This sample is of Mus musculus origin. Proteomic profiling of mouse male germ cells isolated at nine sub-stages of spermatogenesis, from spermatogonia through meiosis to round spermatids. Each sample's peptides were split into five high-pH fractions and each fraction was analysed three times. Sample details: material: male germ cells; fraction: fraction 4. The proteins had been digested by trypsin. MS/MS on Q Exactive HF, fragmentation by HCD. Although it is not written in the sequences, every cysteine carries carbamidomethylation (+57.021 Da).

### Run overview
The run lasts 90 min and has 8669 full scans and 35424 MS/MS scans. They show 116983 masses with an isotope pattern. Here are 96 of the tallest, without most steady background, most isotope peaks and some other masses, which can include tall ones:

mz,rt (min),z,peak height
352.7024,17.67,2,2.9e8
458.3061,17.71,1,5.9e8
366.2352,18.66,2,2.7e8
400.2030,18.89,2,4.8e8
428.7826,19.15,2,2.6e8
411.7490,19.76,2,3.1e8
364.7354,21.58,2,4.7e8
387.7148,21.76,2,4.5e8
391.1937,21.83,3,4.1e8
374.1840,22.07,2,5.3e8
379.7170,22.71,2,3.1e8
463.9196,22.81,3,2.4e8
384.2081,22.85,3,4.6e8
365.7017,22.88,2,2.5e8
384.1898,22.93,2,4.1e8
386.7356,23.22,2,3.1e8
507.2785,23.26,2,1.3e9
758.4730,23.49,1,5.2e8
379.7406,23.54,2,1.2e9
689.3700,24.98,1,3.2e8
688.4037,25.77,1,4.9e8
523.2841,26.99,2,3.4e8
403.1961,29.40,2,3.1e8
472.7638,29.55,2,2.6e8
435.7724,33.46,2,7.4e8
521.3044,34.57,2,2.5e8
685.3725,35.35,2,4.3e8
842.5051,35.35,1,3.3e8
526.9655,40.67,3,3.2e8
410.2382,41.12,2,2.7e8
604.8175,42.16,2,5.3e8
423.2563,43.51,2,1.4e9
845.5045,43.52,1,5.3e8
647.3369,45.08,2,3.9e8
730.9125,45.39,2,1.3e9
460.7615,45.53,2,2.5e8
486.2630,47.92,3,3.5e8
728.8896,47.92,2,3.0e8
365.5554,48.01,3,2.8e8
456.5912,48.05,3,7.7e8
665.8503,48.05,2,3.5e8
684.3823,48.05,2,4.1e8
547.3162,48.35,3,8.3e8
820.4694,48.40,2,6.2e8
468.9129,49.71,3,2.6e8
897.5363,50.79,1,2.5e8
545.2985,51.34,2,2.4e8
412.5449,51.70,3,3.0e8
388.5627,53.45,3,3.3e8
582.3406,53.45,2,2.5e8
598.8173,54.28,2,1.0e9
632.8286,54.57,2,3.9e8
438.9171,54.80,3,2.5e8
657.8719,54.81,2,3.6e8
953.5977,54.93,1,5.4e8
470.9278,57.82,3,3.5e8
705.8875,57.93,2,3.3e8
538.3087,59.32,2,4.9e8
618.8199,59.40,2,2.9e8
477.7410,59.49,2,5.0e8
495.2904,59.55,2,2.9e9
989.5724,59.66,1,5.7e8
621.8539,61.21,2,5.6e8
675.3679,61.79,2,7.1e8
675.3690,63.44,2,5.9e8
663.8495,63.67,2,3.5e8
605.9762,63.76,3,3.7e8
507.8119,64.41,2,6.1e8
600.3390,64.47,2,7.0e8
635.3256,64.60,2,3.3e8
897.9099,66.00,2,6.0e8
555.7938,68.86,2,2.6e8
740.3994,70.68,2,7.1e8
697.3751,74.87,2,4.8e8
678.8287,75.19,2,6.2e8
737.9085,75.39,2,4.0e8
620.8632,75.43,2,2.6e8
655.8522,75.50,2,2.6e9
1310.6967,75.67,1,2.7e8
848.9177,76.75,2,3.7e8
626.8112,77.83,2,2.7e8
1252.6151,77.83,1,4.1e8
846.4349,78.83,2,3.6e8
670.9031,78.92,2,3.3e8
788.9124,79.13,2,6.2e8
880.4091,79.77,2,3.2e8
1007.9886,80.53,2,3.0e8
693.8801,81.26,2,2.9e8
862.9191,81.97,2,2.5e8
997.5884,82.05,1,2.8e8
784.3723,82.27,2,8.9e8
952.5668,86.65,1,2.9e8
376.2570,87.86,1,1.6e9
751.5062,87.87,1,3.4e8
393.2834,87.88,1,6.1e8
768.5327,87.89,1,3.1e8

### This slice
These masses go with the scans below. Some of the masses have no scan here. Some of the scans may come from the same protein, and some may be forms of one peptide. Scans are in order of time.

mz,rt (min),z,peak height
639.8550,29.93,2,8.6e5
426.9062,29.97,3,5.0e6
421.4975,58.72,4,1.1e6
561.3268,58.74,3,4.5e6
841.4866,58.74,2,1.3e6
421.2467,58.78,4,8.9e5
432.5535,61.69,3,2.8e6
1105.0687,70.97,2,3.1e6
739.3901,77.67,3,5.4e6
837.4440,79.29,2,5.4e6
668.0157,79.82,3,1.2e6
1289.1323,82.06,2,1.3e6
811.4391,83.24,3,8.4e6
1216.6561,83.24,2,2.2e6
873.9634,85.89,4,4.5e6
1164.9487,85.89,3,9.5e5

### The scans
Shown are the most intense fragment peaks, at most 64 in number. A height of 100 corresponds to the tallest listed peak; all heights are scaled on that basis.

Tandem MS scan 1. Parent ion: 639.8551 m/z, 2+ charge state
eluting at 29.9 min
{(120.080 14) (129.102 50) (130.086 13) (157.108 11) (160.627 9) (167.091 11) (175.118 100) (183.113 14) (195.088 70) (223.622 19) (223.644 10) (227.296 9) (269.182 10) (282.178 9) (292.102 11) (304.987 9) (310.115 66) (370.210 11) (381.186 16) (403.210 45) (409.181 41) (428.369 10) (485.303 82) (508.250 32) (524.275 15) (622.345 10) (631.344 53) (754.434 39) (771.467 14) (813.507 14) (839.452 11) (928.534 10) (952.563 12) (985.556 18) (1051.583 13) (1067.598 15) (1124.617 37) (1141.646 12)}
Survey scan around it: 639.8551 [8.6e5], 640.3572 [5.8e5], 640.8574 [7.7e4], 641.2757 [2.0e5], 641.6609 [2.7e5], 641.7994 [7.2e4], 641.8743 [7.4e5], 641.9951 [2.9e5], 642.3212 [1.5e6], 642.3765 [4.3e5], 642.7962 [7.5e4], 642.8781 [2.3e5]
Fragment annotation:
y1-H2O 157.108
a2 167.091
y1 175.118
b2 195.088
b3-H2O 292.102
b3 310.115
a4 381.186
y3 403.210
b4 409.181
y8++ 485.303
b5 508.250
p-NH3++ 631.344
y6-NH3 754.434
y6 771.467
y8-NH3 952.563
y9-NH3 1067.598
y10-NH3 1124.617
y10 1141.646
Assignment: HGDVVLVRPMR (confidence 0.99)
Source protein: Cytoplasmic tRNA 2-thiolation protein 2 (Ctu2, Q3U308)

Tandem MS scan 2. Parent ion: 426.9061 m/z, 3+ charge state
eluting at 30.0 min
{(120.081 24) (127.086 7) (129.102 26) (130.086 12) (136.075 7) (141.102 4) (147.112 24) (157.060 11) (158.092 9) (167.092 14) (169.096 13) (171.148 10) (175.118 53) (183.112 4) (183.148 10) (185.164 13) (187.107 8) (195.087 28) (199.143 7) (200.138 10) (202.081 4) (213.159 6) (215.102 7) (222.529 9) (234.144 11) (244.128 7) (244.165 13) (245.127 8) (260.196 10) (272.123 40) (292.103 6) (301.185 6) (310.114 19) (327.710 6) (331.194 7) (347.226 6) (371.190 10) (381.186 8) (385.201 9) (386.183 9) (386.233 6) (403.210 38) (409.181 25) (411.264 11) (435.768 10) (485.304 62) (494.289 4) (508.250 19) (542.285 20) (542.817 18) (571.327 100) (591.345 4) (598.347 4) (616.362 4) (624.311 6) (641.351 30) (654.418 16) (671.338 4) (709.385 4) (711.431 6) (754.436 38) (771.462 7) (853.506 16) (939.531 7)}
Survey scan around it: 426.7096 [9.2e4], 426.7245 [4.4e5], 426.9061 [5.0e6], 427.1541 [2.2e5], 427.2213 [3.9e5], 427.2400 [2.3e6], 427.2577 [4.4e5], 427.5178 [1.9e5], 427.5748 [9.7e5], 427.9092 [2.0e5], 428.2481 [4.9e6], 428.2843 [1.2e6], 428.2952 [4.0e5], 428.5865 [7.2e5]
Same neutral mass as scan 1, at another charge and at about the same time. Recurring here: that scan's b2, b3, b4, b5, y1, y3, y6 and y8++.
Fragment annotation:
y1-NH3 158.092
a2 167.092
int. VV-CO 171.148
y1 175.118
int. VL-CO 185.164
int. DV-CO 187.107
b2 195.087
int. VV 199.143
int. VL 213.159
int. DV 215.102
int. GDV 272.123
b3-H2O 292.103
b3 310.114
int. GDVV 371.190
a4 381.186
y3-H2O 385.201
y3-NH3 386.183
y6++ 386.233
y3 403.210
b4 409.181
y7++ 435.768
y8++ 485.304
b5 508.250
y4-NH3 542.285
y9++ 542.817
y10++ 571.327
y5-NH3 641.351
y6-NH3 754.436
y6 771.462
y7-NH3 853.506
Assignment: HGDVVLVRPMR (confidence 0.99)
Source protein: Cytoplasmic tRNA 2-thiolation protein 2 (Ctu2, Q3U308)

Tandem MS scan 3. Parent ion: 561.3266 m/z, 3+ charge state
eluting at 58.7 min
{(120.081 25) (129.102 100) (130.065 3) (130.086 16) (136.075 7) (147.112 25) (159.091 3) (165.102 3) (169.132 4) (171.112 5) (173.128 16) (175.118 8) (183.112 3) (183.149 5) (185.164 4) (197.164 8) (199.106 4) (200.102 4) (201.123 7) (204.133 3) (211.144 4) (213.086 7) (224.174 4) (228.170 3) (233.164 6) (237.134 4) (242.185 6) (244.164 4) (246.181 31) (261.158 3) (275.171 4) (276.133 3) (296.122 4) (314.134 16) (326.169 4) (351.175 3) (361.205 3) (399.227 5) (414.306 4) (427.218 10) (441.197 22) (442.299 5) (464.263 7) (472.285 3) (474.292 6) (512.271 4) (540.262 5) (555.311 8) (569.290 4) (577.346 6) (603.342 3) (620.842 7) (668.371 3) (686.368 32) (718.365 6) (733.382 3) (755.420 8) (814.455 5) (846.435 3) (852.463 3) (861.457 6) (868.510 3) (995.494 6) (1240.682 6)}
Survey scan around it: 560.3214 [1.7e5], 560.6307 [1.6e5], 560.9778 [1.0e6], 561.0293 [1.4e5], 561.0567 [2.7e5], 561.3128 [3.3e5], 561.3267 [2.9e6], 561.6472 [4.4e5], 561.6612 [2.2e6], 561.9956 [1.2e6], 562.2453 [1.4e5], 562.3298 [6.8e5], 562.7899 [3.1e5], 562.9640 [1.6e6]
Fragment annotation:
y1-H2O 129.102
y1-NH3 130.086
y1 147.112
b2-H2O 224.174
y2-H2O 228.170
b2 242.185
y2 246.181
int. PTD-H2O 296.122
int. PTD 314.134
int. PDL 326.169
y3 361.205
y7-NH3++ 399.227
a4 414.306
int. LPTD 427.218
int. PDLD 441.197
b4 442.299
y4 474.292
int. PDLDV 540.262
int. PTDLK 555.311
y11++ 620.842
y6 686.368
b7 755.420
y7 814.455
b8 868.510
y11 1240.682
Assignment: KLSLPTDLKPDLDVK (confidence 0.99)
Source protein: Syntaxin-binding protein 5 (Stxbp5, Q8K400)
Probably mixed in: VHNLLVSSLDTVQAGK (3+), giving y2 204.133, b2 237.134, y3 275.171, b3 351.175, b4 464.263, b5 577.346, y6 603.342, y7 718.365

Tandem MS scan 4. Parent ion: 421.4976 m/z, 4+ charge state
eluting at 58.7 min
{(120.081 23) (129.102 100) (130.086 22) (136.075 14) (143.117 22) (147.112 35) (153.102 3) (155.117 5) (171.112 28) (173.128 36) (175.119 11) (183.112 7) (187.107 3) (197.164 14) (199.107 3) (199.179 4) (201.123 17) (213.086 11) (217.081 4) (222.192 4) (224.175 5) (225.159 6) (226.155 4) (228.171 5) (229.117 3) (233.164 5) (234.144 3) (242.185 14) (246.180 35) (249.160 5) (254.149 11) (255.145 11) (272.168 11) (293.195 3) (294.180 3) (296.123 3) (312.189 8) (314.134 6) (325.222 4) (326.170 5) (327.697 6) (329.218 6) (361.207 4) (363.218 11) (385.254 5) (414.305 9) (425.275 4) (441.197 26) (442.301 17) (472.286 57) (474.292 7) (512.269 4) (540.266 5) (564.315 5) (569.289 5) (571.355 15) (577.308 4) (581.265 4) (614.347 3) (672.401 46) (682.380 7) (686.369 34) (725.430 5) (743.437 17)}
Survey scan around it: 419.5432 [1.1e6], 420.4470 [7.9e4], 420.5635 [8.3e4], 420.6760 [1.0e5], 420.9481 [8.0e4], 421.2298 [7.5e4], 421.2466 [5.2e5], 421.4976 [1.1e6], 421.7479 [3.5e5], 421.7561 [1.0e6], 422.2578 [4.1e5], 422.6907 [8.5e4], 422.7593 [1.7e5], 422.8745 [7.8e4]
Fragment annotation:
y1-H2O 129.102
y1-NH3 130.086
y1 147.112
b2-H2O 224.175
b2-NH3 225.159
y2-H2O 228.171
b2 242.185
y2 246.180
int. PTD-H2O 296.123
b3-NH3 312.189
int. PTD 314.134
int. PDL 326.170
b3 329.218
y3 361.207
a4 414.305
b4-NH3 425.275
int. PDLD 441.197
b4 442.301
y4 474.292
int. PDLDV 540.266
y6 686.369
Assignment: KLSLPTDLKPDLDVK as its M+1 isotope (confidence 0.99)
Source protein: Syntaxin-binding protein 5 (Stxbp5, Q8K400)

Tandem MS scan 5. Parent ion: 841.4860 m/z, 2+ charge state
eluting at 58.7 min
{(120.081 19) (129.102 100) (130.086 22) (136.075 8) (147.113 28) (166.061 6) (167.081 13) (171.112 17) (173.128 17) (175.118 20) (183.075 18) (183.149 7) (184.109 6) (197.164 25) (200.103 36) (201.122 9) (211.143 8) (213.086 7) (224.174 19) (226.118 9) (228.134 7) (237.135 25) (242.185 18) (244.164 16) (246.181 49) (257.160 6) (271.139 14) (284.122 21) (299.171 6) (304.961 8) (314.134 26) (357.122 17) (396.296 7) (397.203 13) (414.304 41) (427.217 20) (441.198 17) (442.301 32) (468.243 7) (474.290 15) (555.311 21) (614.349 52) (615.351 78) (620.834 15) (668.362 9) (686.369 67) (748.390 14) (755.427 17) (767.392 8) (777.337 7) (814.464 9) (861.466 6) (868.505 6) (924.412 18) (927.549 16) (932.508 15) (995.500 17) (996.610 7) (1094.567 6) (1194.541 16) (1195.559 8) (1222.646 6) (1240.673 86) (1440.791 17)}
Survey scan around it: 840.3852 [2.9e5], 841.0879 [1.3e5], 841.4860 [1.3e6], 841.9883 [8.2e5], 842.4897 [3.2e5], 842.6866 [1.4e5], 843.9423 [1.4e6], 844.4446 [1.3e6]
Same neutral mass as scan 3, at another charge and at about the same time. Shared peaks include that scan's b8, y1, y2, y4, y6, y7, y11 and y11++.
Fragment annotation:
y1-H2O 129.102
y1-NH3 130.086
y1 147.113
b2-H2O 224.174
b2 242.185
y2 246.181
int. PTD 314.134
a4 414.304
int. LPTD 427.217
int. PDLD 441.198
b4 442.301
y4 474.290
int. PTDLK 555.311
y11++ 620.834
y6-H2O 668.362
y6 686.369
b7 755.427
y7 814.464
b8 868.505
y8 927.549
b9 996.610
y11 1240.673
y13 1440.791
Assignment: KLSLPTDLKPDLDVK (confidence 0.99)
Source protein: Syntaxin-binding protein 5 (Stxbp5, Q8K400)

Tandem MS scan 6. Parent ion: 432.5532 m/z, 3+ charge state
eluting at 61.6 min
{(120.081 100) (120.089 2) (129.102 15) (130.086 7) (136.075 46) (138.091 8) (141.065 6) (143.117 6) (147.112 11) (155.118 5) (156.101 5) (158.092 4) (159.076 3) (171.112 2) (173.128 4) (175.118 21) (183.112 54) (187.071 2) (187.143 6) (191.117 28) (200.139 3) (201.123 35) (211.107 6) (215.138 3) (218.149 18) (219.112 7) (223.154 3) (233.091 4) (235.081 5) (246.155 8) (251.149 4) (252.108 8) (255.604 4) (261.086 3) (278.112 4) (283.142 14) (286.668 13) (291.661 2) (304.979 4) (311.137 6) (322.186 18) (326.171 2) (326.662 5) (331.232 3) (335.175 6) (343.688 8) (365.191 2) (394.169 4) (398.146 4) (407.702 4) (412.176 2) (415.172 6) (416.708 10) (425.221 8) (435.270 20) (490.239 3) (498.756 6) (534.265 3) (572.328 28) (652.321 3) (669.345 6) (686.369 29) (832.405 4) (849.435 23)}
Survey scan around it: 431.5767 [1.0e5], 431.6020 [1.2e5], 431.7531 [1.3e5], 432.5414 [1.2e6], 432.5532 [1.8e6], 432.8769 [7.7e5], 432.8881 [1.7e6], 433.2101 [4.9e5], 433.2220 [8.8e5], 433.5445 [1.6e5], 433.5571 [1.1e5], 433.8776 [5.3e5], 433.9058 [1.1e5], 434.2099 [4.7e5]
Fragment annotation:
imm. F 120.081
imm. Y 136.075
int. VA-CO 143.117
y1-NH3 158.092
int. VA 171.112
y1 175.118
int. AF-CO 191.117
a2 201.123
b2-H2O 211.107
int. AF 219.112
int. HL-CO 223.154
int. HL 251.149
int. NH 252.108
int. YN 278.112
int. FY-CO 283.142
y4++ 286.668
int. FY 311.137
y2 322.186
y5-NH3++ 335.175
y5++ 343.688
int. NHL 365.191
int. YNH 415.172
y6-NH3++ 416.708
y6++ 425.221
y3 435.270
y7-NH3++ 490.239
y7++ 498.756
y4 572.328
y5-NH3 669.345
y5 686.369
y6-NH3 832.405
y6 849.435
Assignment: EVAFYNHLFR (confidence 0.99)
Source protein: Cytoplasmic tRNA 2-thiolation protein 2 (Ctu2, Q3U308)

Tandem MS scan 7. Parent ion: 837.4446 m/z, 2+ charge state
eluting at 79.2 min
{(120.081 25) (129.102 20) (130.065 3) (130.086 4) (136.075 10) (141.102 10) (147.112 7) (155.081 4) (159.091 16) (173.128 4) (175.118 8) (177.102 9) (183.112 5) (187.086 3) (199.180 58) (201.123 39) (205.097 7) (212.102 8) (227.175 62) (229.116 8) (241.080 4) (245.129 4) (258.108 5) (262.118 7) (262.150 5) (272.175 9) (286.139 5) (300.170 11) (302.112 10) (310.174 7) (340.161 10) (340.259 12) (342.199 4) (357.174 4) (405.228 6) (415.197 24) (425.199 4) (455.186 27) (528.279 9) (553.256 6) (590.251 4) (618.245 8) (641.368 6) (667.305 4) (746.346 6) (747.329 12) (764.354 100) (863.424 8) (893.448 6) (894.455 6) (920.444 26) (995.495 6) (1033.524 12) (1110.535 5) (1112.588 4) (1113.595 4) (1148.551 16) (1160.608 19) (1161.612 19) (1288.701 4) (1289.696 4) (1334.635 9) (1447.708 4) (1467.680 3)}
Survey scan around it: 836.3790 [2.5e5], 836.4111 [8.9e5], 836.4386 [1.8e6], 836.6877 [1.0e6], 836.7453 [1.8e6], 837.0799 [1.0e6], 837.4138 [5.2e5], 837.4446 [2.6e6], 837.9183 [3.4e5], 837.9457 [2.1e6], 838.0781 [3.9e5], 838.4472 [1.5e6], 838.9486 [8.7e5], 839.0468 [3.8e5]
Fragment annotation:
y1-H2O 129.102
y1-NH3 130.086
imm. Y 136.075
y1 147.112
imm. W 159.091
a2 199.180
int. DI-CO 201.123
int. PN 212.102
b2 227.175
int. DI 229.116
int. LW-CO 272.175
int. DIG 286.139
int. LW 300.170
int. WD 302.112
y2 310.174
int. PNQ 340.161
b3 340.259
int. LWD 415.197
y3 425.199
int. PNQD 455.186
int. ILWD 528.279
y4 553.256
int. PNQDY 618.245
b5 641.368
y5 667.305
y6-H2O 746.346
y6-NH3 747.329
y6 764.354
y7 863.424
y8 920.444
y9 1033.524
y10 1148.551
y11 1334.635
y12 1447.708
Assignment: IILWDIGVPNQDYK (confidence 0.99)
Source protein: Leucine-rich repeat and WD repeat-containing protein 1 (LRWD1, Q8BUI3)

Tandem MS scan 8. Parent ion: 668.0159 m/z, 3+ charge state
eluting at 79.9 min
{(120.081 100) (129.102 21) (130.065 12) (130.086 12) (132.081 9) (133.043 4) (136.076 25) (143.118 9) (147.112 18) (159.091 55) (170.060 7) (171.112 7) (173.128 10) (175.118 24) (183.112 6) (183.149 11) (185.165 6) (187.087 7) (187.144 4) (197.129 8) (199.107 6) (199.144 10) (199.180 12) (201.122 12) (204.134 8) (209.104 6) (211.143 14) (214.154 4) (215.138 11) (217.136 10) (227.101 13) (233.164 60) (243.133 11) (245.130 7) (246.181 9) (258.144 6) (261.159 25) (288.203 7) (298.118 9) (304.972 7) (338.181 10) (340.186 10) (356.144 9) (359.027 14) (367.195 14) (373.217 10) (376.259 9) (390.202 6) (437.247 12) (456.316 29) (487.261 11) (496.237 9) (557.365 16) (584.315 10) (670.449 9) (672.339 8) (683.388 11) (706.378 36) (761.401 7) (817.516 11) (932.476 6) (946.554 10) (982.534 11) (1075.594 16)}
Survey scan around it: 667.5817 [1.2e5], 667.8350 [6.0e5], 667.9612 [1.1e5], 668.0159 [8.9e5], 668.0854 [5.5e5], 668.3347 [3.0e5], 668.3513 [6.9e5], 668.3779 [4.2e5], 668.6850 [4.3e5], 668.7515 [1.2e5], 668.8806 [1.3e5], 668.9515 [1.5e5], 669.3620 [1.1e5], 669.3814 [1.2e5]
Fragment annotation:
imm. F 120.081
y1-H2O 129.102
y1-NH3 130.086
imm. Y 136.076
int. LG-CO 143.118
y1 147.112
imm. W 159.091
int. LG 171.112
a2 173.128
b2-H2O 183.112
int. PL-CO 183.149
b2 201.122
y2 204.134
int. PL 211.143
int. LE-CO 215.138
int. LE 243.133
b3 338.181
int. PLE 340.186
y3 367.195
b4 437.247
y4 496.237
b5 584.315
b6 683.388
y6 706.378
b9 982.534
Assignment: SLHVFVLGEWQPLEYGK (confidence 0.99)
Source protein: Acyl-CoA 6-desaturase (Fads2, Q9Z0R9)

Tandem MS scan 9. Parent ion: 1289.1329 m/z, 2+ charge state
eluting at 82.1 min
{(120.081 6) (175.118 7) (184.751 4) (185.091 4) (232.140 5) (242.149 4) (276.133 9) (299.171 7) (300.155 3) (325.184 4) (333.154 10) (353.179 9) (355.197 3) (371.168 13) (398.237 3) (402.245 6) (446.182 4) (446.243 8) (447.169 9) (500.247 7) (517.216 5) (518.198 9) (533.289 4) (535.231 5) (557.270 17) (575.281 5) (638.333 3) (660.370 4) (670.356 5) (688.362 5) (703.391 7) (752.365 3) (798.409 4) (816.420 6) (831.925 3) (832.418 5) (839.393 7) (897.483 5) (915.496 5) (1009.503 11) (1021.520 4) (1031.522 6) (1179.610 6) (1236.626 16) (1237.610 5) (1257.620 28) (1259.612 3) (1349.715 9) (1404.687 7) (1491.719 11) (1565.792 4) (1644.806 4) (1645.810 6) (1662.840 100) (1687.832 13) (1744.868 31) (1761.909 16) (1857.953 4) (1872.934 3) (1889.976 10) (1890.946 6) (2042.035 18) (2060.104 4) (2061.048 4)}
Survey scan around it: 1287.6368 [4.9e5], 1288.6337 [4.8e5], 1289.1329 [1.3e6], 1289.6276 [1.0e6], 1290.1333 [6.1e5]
Fragment annotation:
imm. F 120.081
y1 175.118
y2 232.140
b2 276.133
int. EGL 300.155
b3 333.154
int. PSIG 355.197
y4 402.245
b4-H2O 446.182
b4-NH3 447.169
b5-H2O 517.216
b5-NH3 518.198
y5 533.289
b5 535.231
y7 703.391
y20++ 1021.520
y10 1031.522
y12 1257.620
y13 1404.687
y14 1491.719
y16 1687.832
y18 1857.953
y20 2042.035
Assignment: QFGMAPSIGPVSFPEAQEGLMGIGR as its M+1 isotope (confidence 0.99)
Source protein: Mitochondrial inner membrane m-AAA protease component paraplegin (Spg7, Q3ULF4)

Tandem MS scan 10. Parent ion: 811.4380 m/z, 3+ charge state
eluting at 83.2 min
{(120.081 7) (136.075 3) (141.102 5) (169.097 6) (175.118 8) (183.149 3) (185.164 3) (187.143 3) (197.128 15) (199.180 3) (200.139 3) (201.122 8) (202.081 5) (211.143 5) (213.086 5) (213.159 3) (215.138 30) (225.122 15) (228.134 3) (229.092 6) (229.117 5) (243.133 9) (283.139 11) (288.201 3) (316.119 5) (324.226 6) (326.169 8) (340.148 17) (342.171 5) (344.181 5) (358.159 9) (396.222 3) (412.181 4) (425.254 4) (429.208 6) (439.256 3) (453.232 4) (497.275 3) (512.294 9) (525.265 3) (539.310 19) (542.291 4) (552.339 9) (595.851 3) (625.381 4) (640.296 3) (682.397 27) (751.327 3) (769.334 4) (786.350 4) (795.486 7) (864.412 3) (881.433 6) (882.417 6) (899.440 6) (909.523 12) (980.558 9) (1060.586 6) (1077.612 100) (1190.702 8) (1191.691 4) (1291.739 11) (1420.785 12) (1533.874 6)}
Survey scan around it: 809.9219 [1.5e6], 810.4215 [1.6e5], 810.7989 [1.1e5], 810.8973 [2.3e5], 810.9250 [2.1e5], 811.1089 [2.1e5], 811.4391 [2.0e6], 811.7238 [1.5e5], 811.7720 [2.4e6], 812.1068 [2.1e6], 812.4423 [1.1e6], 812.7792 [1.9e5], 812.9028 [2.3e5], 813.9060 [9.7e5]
Fragment annotation:
int. PA-CO 141.102
int. PA 169.097
y1 175.118
int. LP-CO 183.149
int. NL-CO 200.139
int. LS 201.122
int. SN 202.081
int. LP 211.143
a2 215.138
b2-H2O 225.122
int. NL 228.134
int. NN 229.092
int. LD 229.117
b2 243.133
int. PAN 283.139
y2 288.201
int. LET-H2O 326.169
b3-H2O 340.148
int. LET 344.181
b3 358.159
int. LPAN 396.222
y3 425.254
int. LSNN 429.208
b4-H2O 453.232
y4 512.294
y10++ 539.310
y11++ 595.851
y5 625.381
y6 682.397
b7-NH3 769.334
b7 786.350
y7 795.486
b8-H2O 881.433
b8-NH3 882.417
b8 899.440
y8 909.523
y9 980.558
y10-NH3 1060.586
y10 1077.612
y11 1190.702
y12 1291.739
y13 1420.785
y14 1533.874
Assignment: ELDLSNNLLETLPANLGLSHLR (confidence 0.99)
Source protein: Leucine-rich repeat and WD repeat-containing protein 1 (LRWD1, Q8BUI3)

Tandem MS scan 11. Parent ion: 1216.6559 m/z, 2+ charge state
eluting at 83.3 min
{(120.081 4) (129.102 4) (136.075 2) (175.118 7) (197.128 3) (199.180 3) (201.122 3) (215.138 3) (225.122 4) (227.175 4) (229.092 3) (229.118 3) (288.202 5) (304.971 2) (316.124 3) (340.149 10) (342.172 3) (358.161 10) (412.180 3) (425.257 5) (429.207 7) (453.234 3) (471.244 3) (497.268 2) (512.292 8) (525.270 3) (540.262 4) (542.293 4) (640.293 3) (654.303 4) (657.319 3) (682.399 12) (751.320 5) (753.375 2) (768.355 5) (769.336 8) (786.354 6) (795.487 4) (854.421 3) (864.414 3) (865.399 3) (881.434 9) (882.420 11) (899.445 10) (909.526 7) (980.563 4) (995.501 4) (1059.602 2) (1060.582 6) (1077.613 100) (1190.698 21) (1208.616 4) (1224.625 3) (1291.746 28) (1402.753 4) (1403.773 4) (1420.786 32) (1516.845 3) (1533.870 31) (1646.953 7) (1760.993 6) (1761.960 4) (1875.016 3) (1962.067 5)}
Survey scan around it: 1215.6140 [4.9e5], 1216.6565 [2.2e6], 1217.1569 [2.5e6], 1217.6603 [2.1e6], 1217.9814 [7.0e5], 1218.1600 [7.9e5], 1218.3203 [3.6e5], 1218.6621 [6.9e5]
The same neutral mass as scan 10, at another charge and at about the same time. Shared peaks include scan 10's y7, y8, y9, y10, y11, y12, y13 and y14.
Fragment annotation:
y1 175.118
int. LL-CO 199.180
int. LS 201.122
a2 215.138
b2-H2O 225.122
int. LL 227.175
int. NN 229.092
int. LD 229.118
y2 288.202
int. SNN 316.124
b3-H2O 340.149
b3 358.161
y3 425.257
int. LSNN 429.207
b4-H2O 453.234
b4 471.244
y4 512.292
b5-H2O 540.262
b6-H2O 654.303
y6 682.399
b7-H2O 768.355
b7-NH3 769.336
b7 786.354
y7 795.487
b8-H2O 881.434
b8-NH3 882.420
b8 899.445
y8 909.526
y9 980.563
b9-NH3 995.501
y10-H2O 1059.602
y10-NH3 1060.582
y10 1077.613
y11 1190.698
y12 1291.746
y13 1420.786
y14-NH3 1516.845
y14 1533.870
y15 1646.953
y16 1760.993
y18 1962.067
Assignment: ELDLSNNLLETLPANLGLSHLR (confidence 0.99)
Source protein: Leucine-rich repeat and WD repeat-containing protein 1 (LRWD1, Q8BUI3)

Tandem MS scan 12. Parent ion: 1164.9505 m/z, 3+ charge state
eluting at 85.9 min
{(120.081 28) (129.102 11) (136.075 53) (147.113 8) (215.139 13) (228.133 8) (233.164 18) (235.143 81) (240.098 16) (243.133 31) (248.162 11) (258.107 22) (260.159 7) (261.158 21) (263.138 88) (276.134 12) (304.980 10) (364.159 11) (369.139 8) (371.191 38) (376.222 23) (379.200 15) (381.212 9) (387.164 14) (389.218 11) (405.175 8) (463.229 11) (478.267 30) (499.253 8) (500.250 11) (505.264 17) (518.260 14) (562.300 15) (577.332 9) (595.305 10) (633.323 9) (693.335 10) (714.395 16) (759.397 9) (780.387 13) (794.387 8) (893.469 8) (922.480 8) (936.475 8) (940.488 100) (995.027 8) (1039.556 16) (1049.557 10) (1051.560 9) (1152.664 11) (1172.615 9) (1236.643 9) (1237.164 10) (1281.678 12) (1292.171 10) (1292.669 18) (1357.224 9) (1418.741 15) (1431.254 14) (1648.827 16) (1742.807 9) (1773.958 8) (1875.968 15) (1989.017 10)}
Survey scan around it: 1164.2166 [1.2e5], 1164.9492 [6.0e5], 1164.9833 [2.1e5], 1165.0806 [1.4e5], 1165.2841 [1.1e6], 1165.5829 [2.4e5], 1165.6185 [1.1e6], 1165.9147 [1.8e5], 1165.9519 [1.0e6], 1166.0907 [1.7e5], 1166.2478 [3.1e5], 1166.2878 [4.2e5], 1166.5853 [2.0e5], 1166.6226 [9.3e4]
Fragment annotation:
imm. F 120.081
y1-H2O 129.102
imm. Y 136.075
y1 147.113
int. IT 215.139
int. IN 228.133
int. FL-CO 233.164
a2 235.143
int. EQ-H2O 240.098
int. LE 243.133
y2 248.162
int. EQ 258.107
int. FL 261.158
b2 263.138
int. QF 276.134
int. PEH 364.159
int. LEQ 371.191
b3 376.222
y3 379.200
int. EQF-H2O 387.164
int. QFL 389.218
int. EQF 405.175
int. VPEH 463.229
y4 478.267
int. LQQE 499.253
b4 505.264
int. LEQF 518.260
int. PEHVV 562.300
y5 577.332
b5 633.323
int. PEHVVM 693.335
y6 714.395
b6 780.387
b7 893.469
y8-H2O 922.480
y8 940.488
y17++ 995.027
y9 1039.556
y18++ 1051.560
y20++ 1172.615
y21++ 1236.643
y11 1281.678
y22-NH3++ 1292.171
y22-NH3++ 13C 1292.669
y23++ 1357.224
y12 1418.741
y14 1648.827
y16 1875.968
y17 1989.017
Assignment: YVLEQFLQQELLINITEHELVPEHVVMTK (confidence 0.99)
Source protein: DNA-directed RNA polymerases I, II, and III subunit RPABC1 (Polr2e, Q80UW8)

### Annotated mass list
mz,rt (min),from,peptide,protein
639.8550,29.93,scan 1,HGDVVLVRPMR,Ctu2
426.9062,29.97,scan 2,HGDVVLVRPMR,Ctu2
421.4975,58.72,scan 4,KLSLPTDLKPDLDVK as its M+1 isotope,Stxbp5
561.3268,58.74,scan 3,KLSLPTDLKPDLDVK,Stxbp5
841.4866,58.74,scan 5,KLSLPTDLKPDLDVK,Stxbp5
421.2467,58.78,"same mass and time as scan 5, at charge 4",KLSLPTDLKPDLDVK,Stxbp5
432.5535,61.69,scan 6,EVAFYNHLFR,Ctu2
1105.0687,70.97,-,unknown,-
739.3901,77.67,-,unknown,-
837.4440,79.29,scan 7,IILWDIGVPNQDYK,LRWD1
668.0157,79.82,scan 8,SLHVFVLGEWQPLEYGK,Fads2
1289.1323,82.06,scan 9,QFGMAPSIGPVSFPEAQEGLMGIGR as its M+1 isotope,Spg7
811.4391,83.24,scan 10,ELDLSNNLLETLPANLGLSHLR,LRWD1
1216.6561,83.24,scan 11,ELDLSNNLLETLPANLGLSHLR,LRWD1
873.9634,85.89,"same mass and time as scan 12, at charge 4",YVLEQFLQQELLINITEHELVPEHVVMTK,Polr2e
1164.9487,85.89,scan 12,YVLEQFLQQELLINITEHELVPEHVVMTK,Polr2e

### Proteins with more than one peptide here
- Scans 1, 2 and 6: 2 peptides of Cytoplasmic tRNA 2-thiolation protein 2 (Ctu2, Q3U308). These scans cover residues 304-314 and 320-329 of its 514 residues.
- Scans 7, 10 and 11: 2 peptides of Leucine-rich repeat and WD repeat-containing protein 1 (LRWD1, Q8BUI3). These scans cover residues 51-72 and 419-432 of its 648 residues.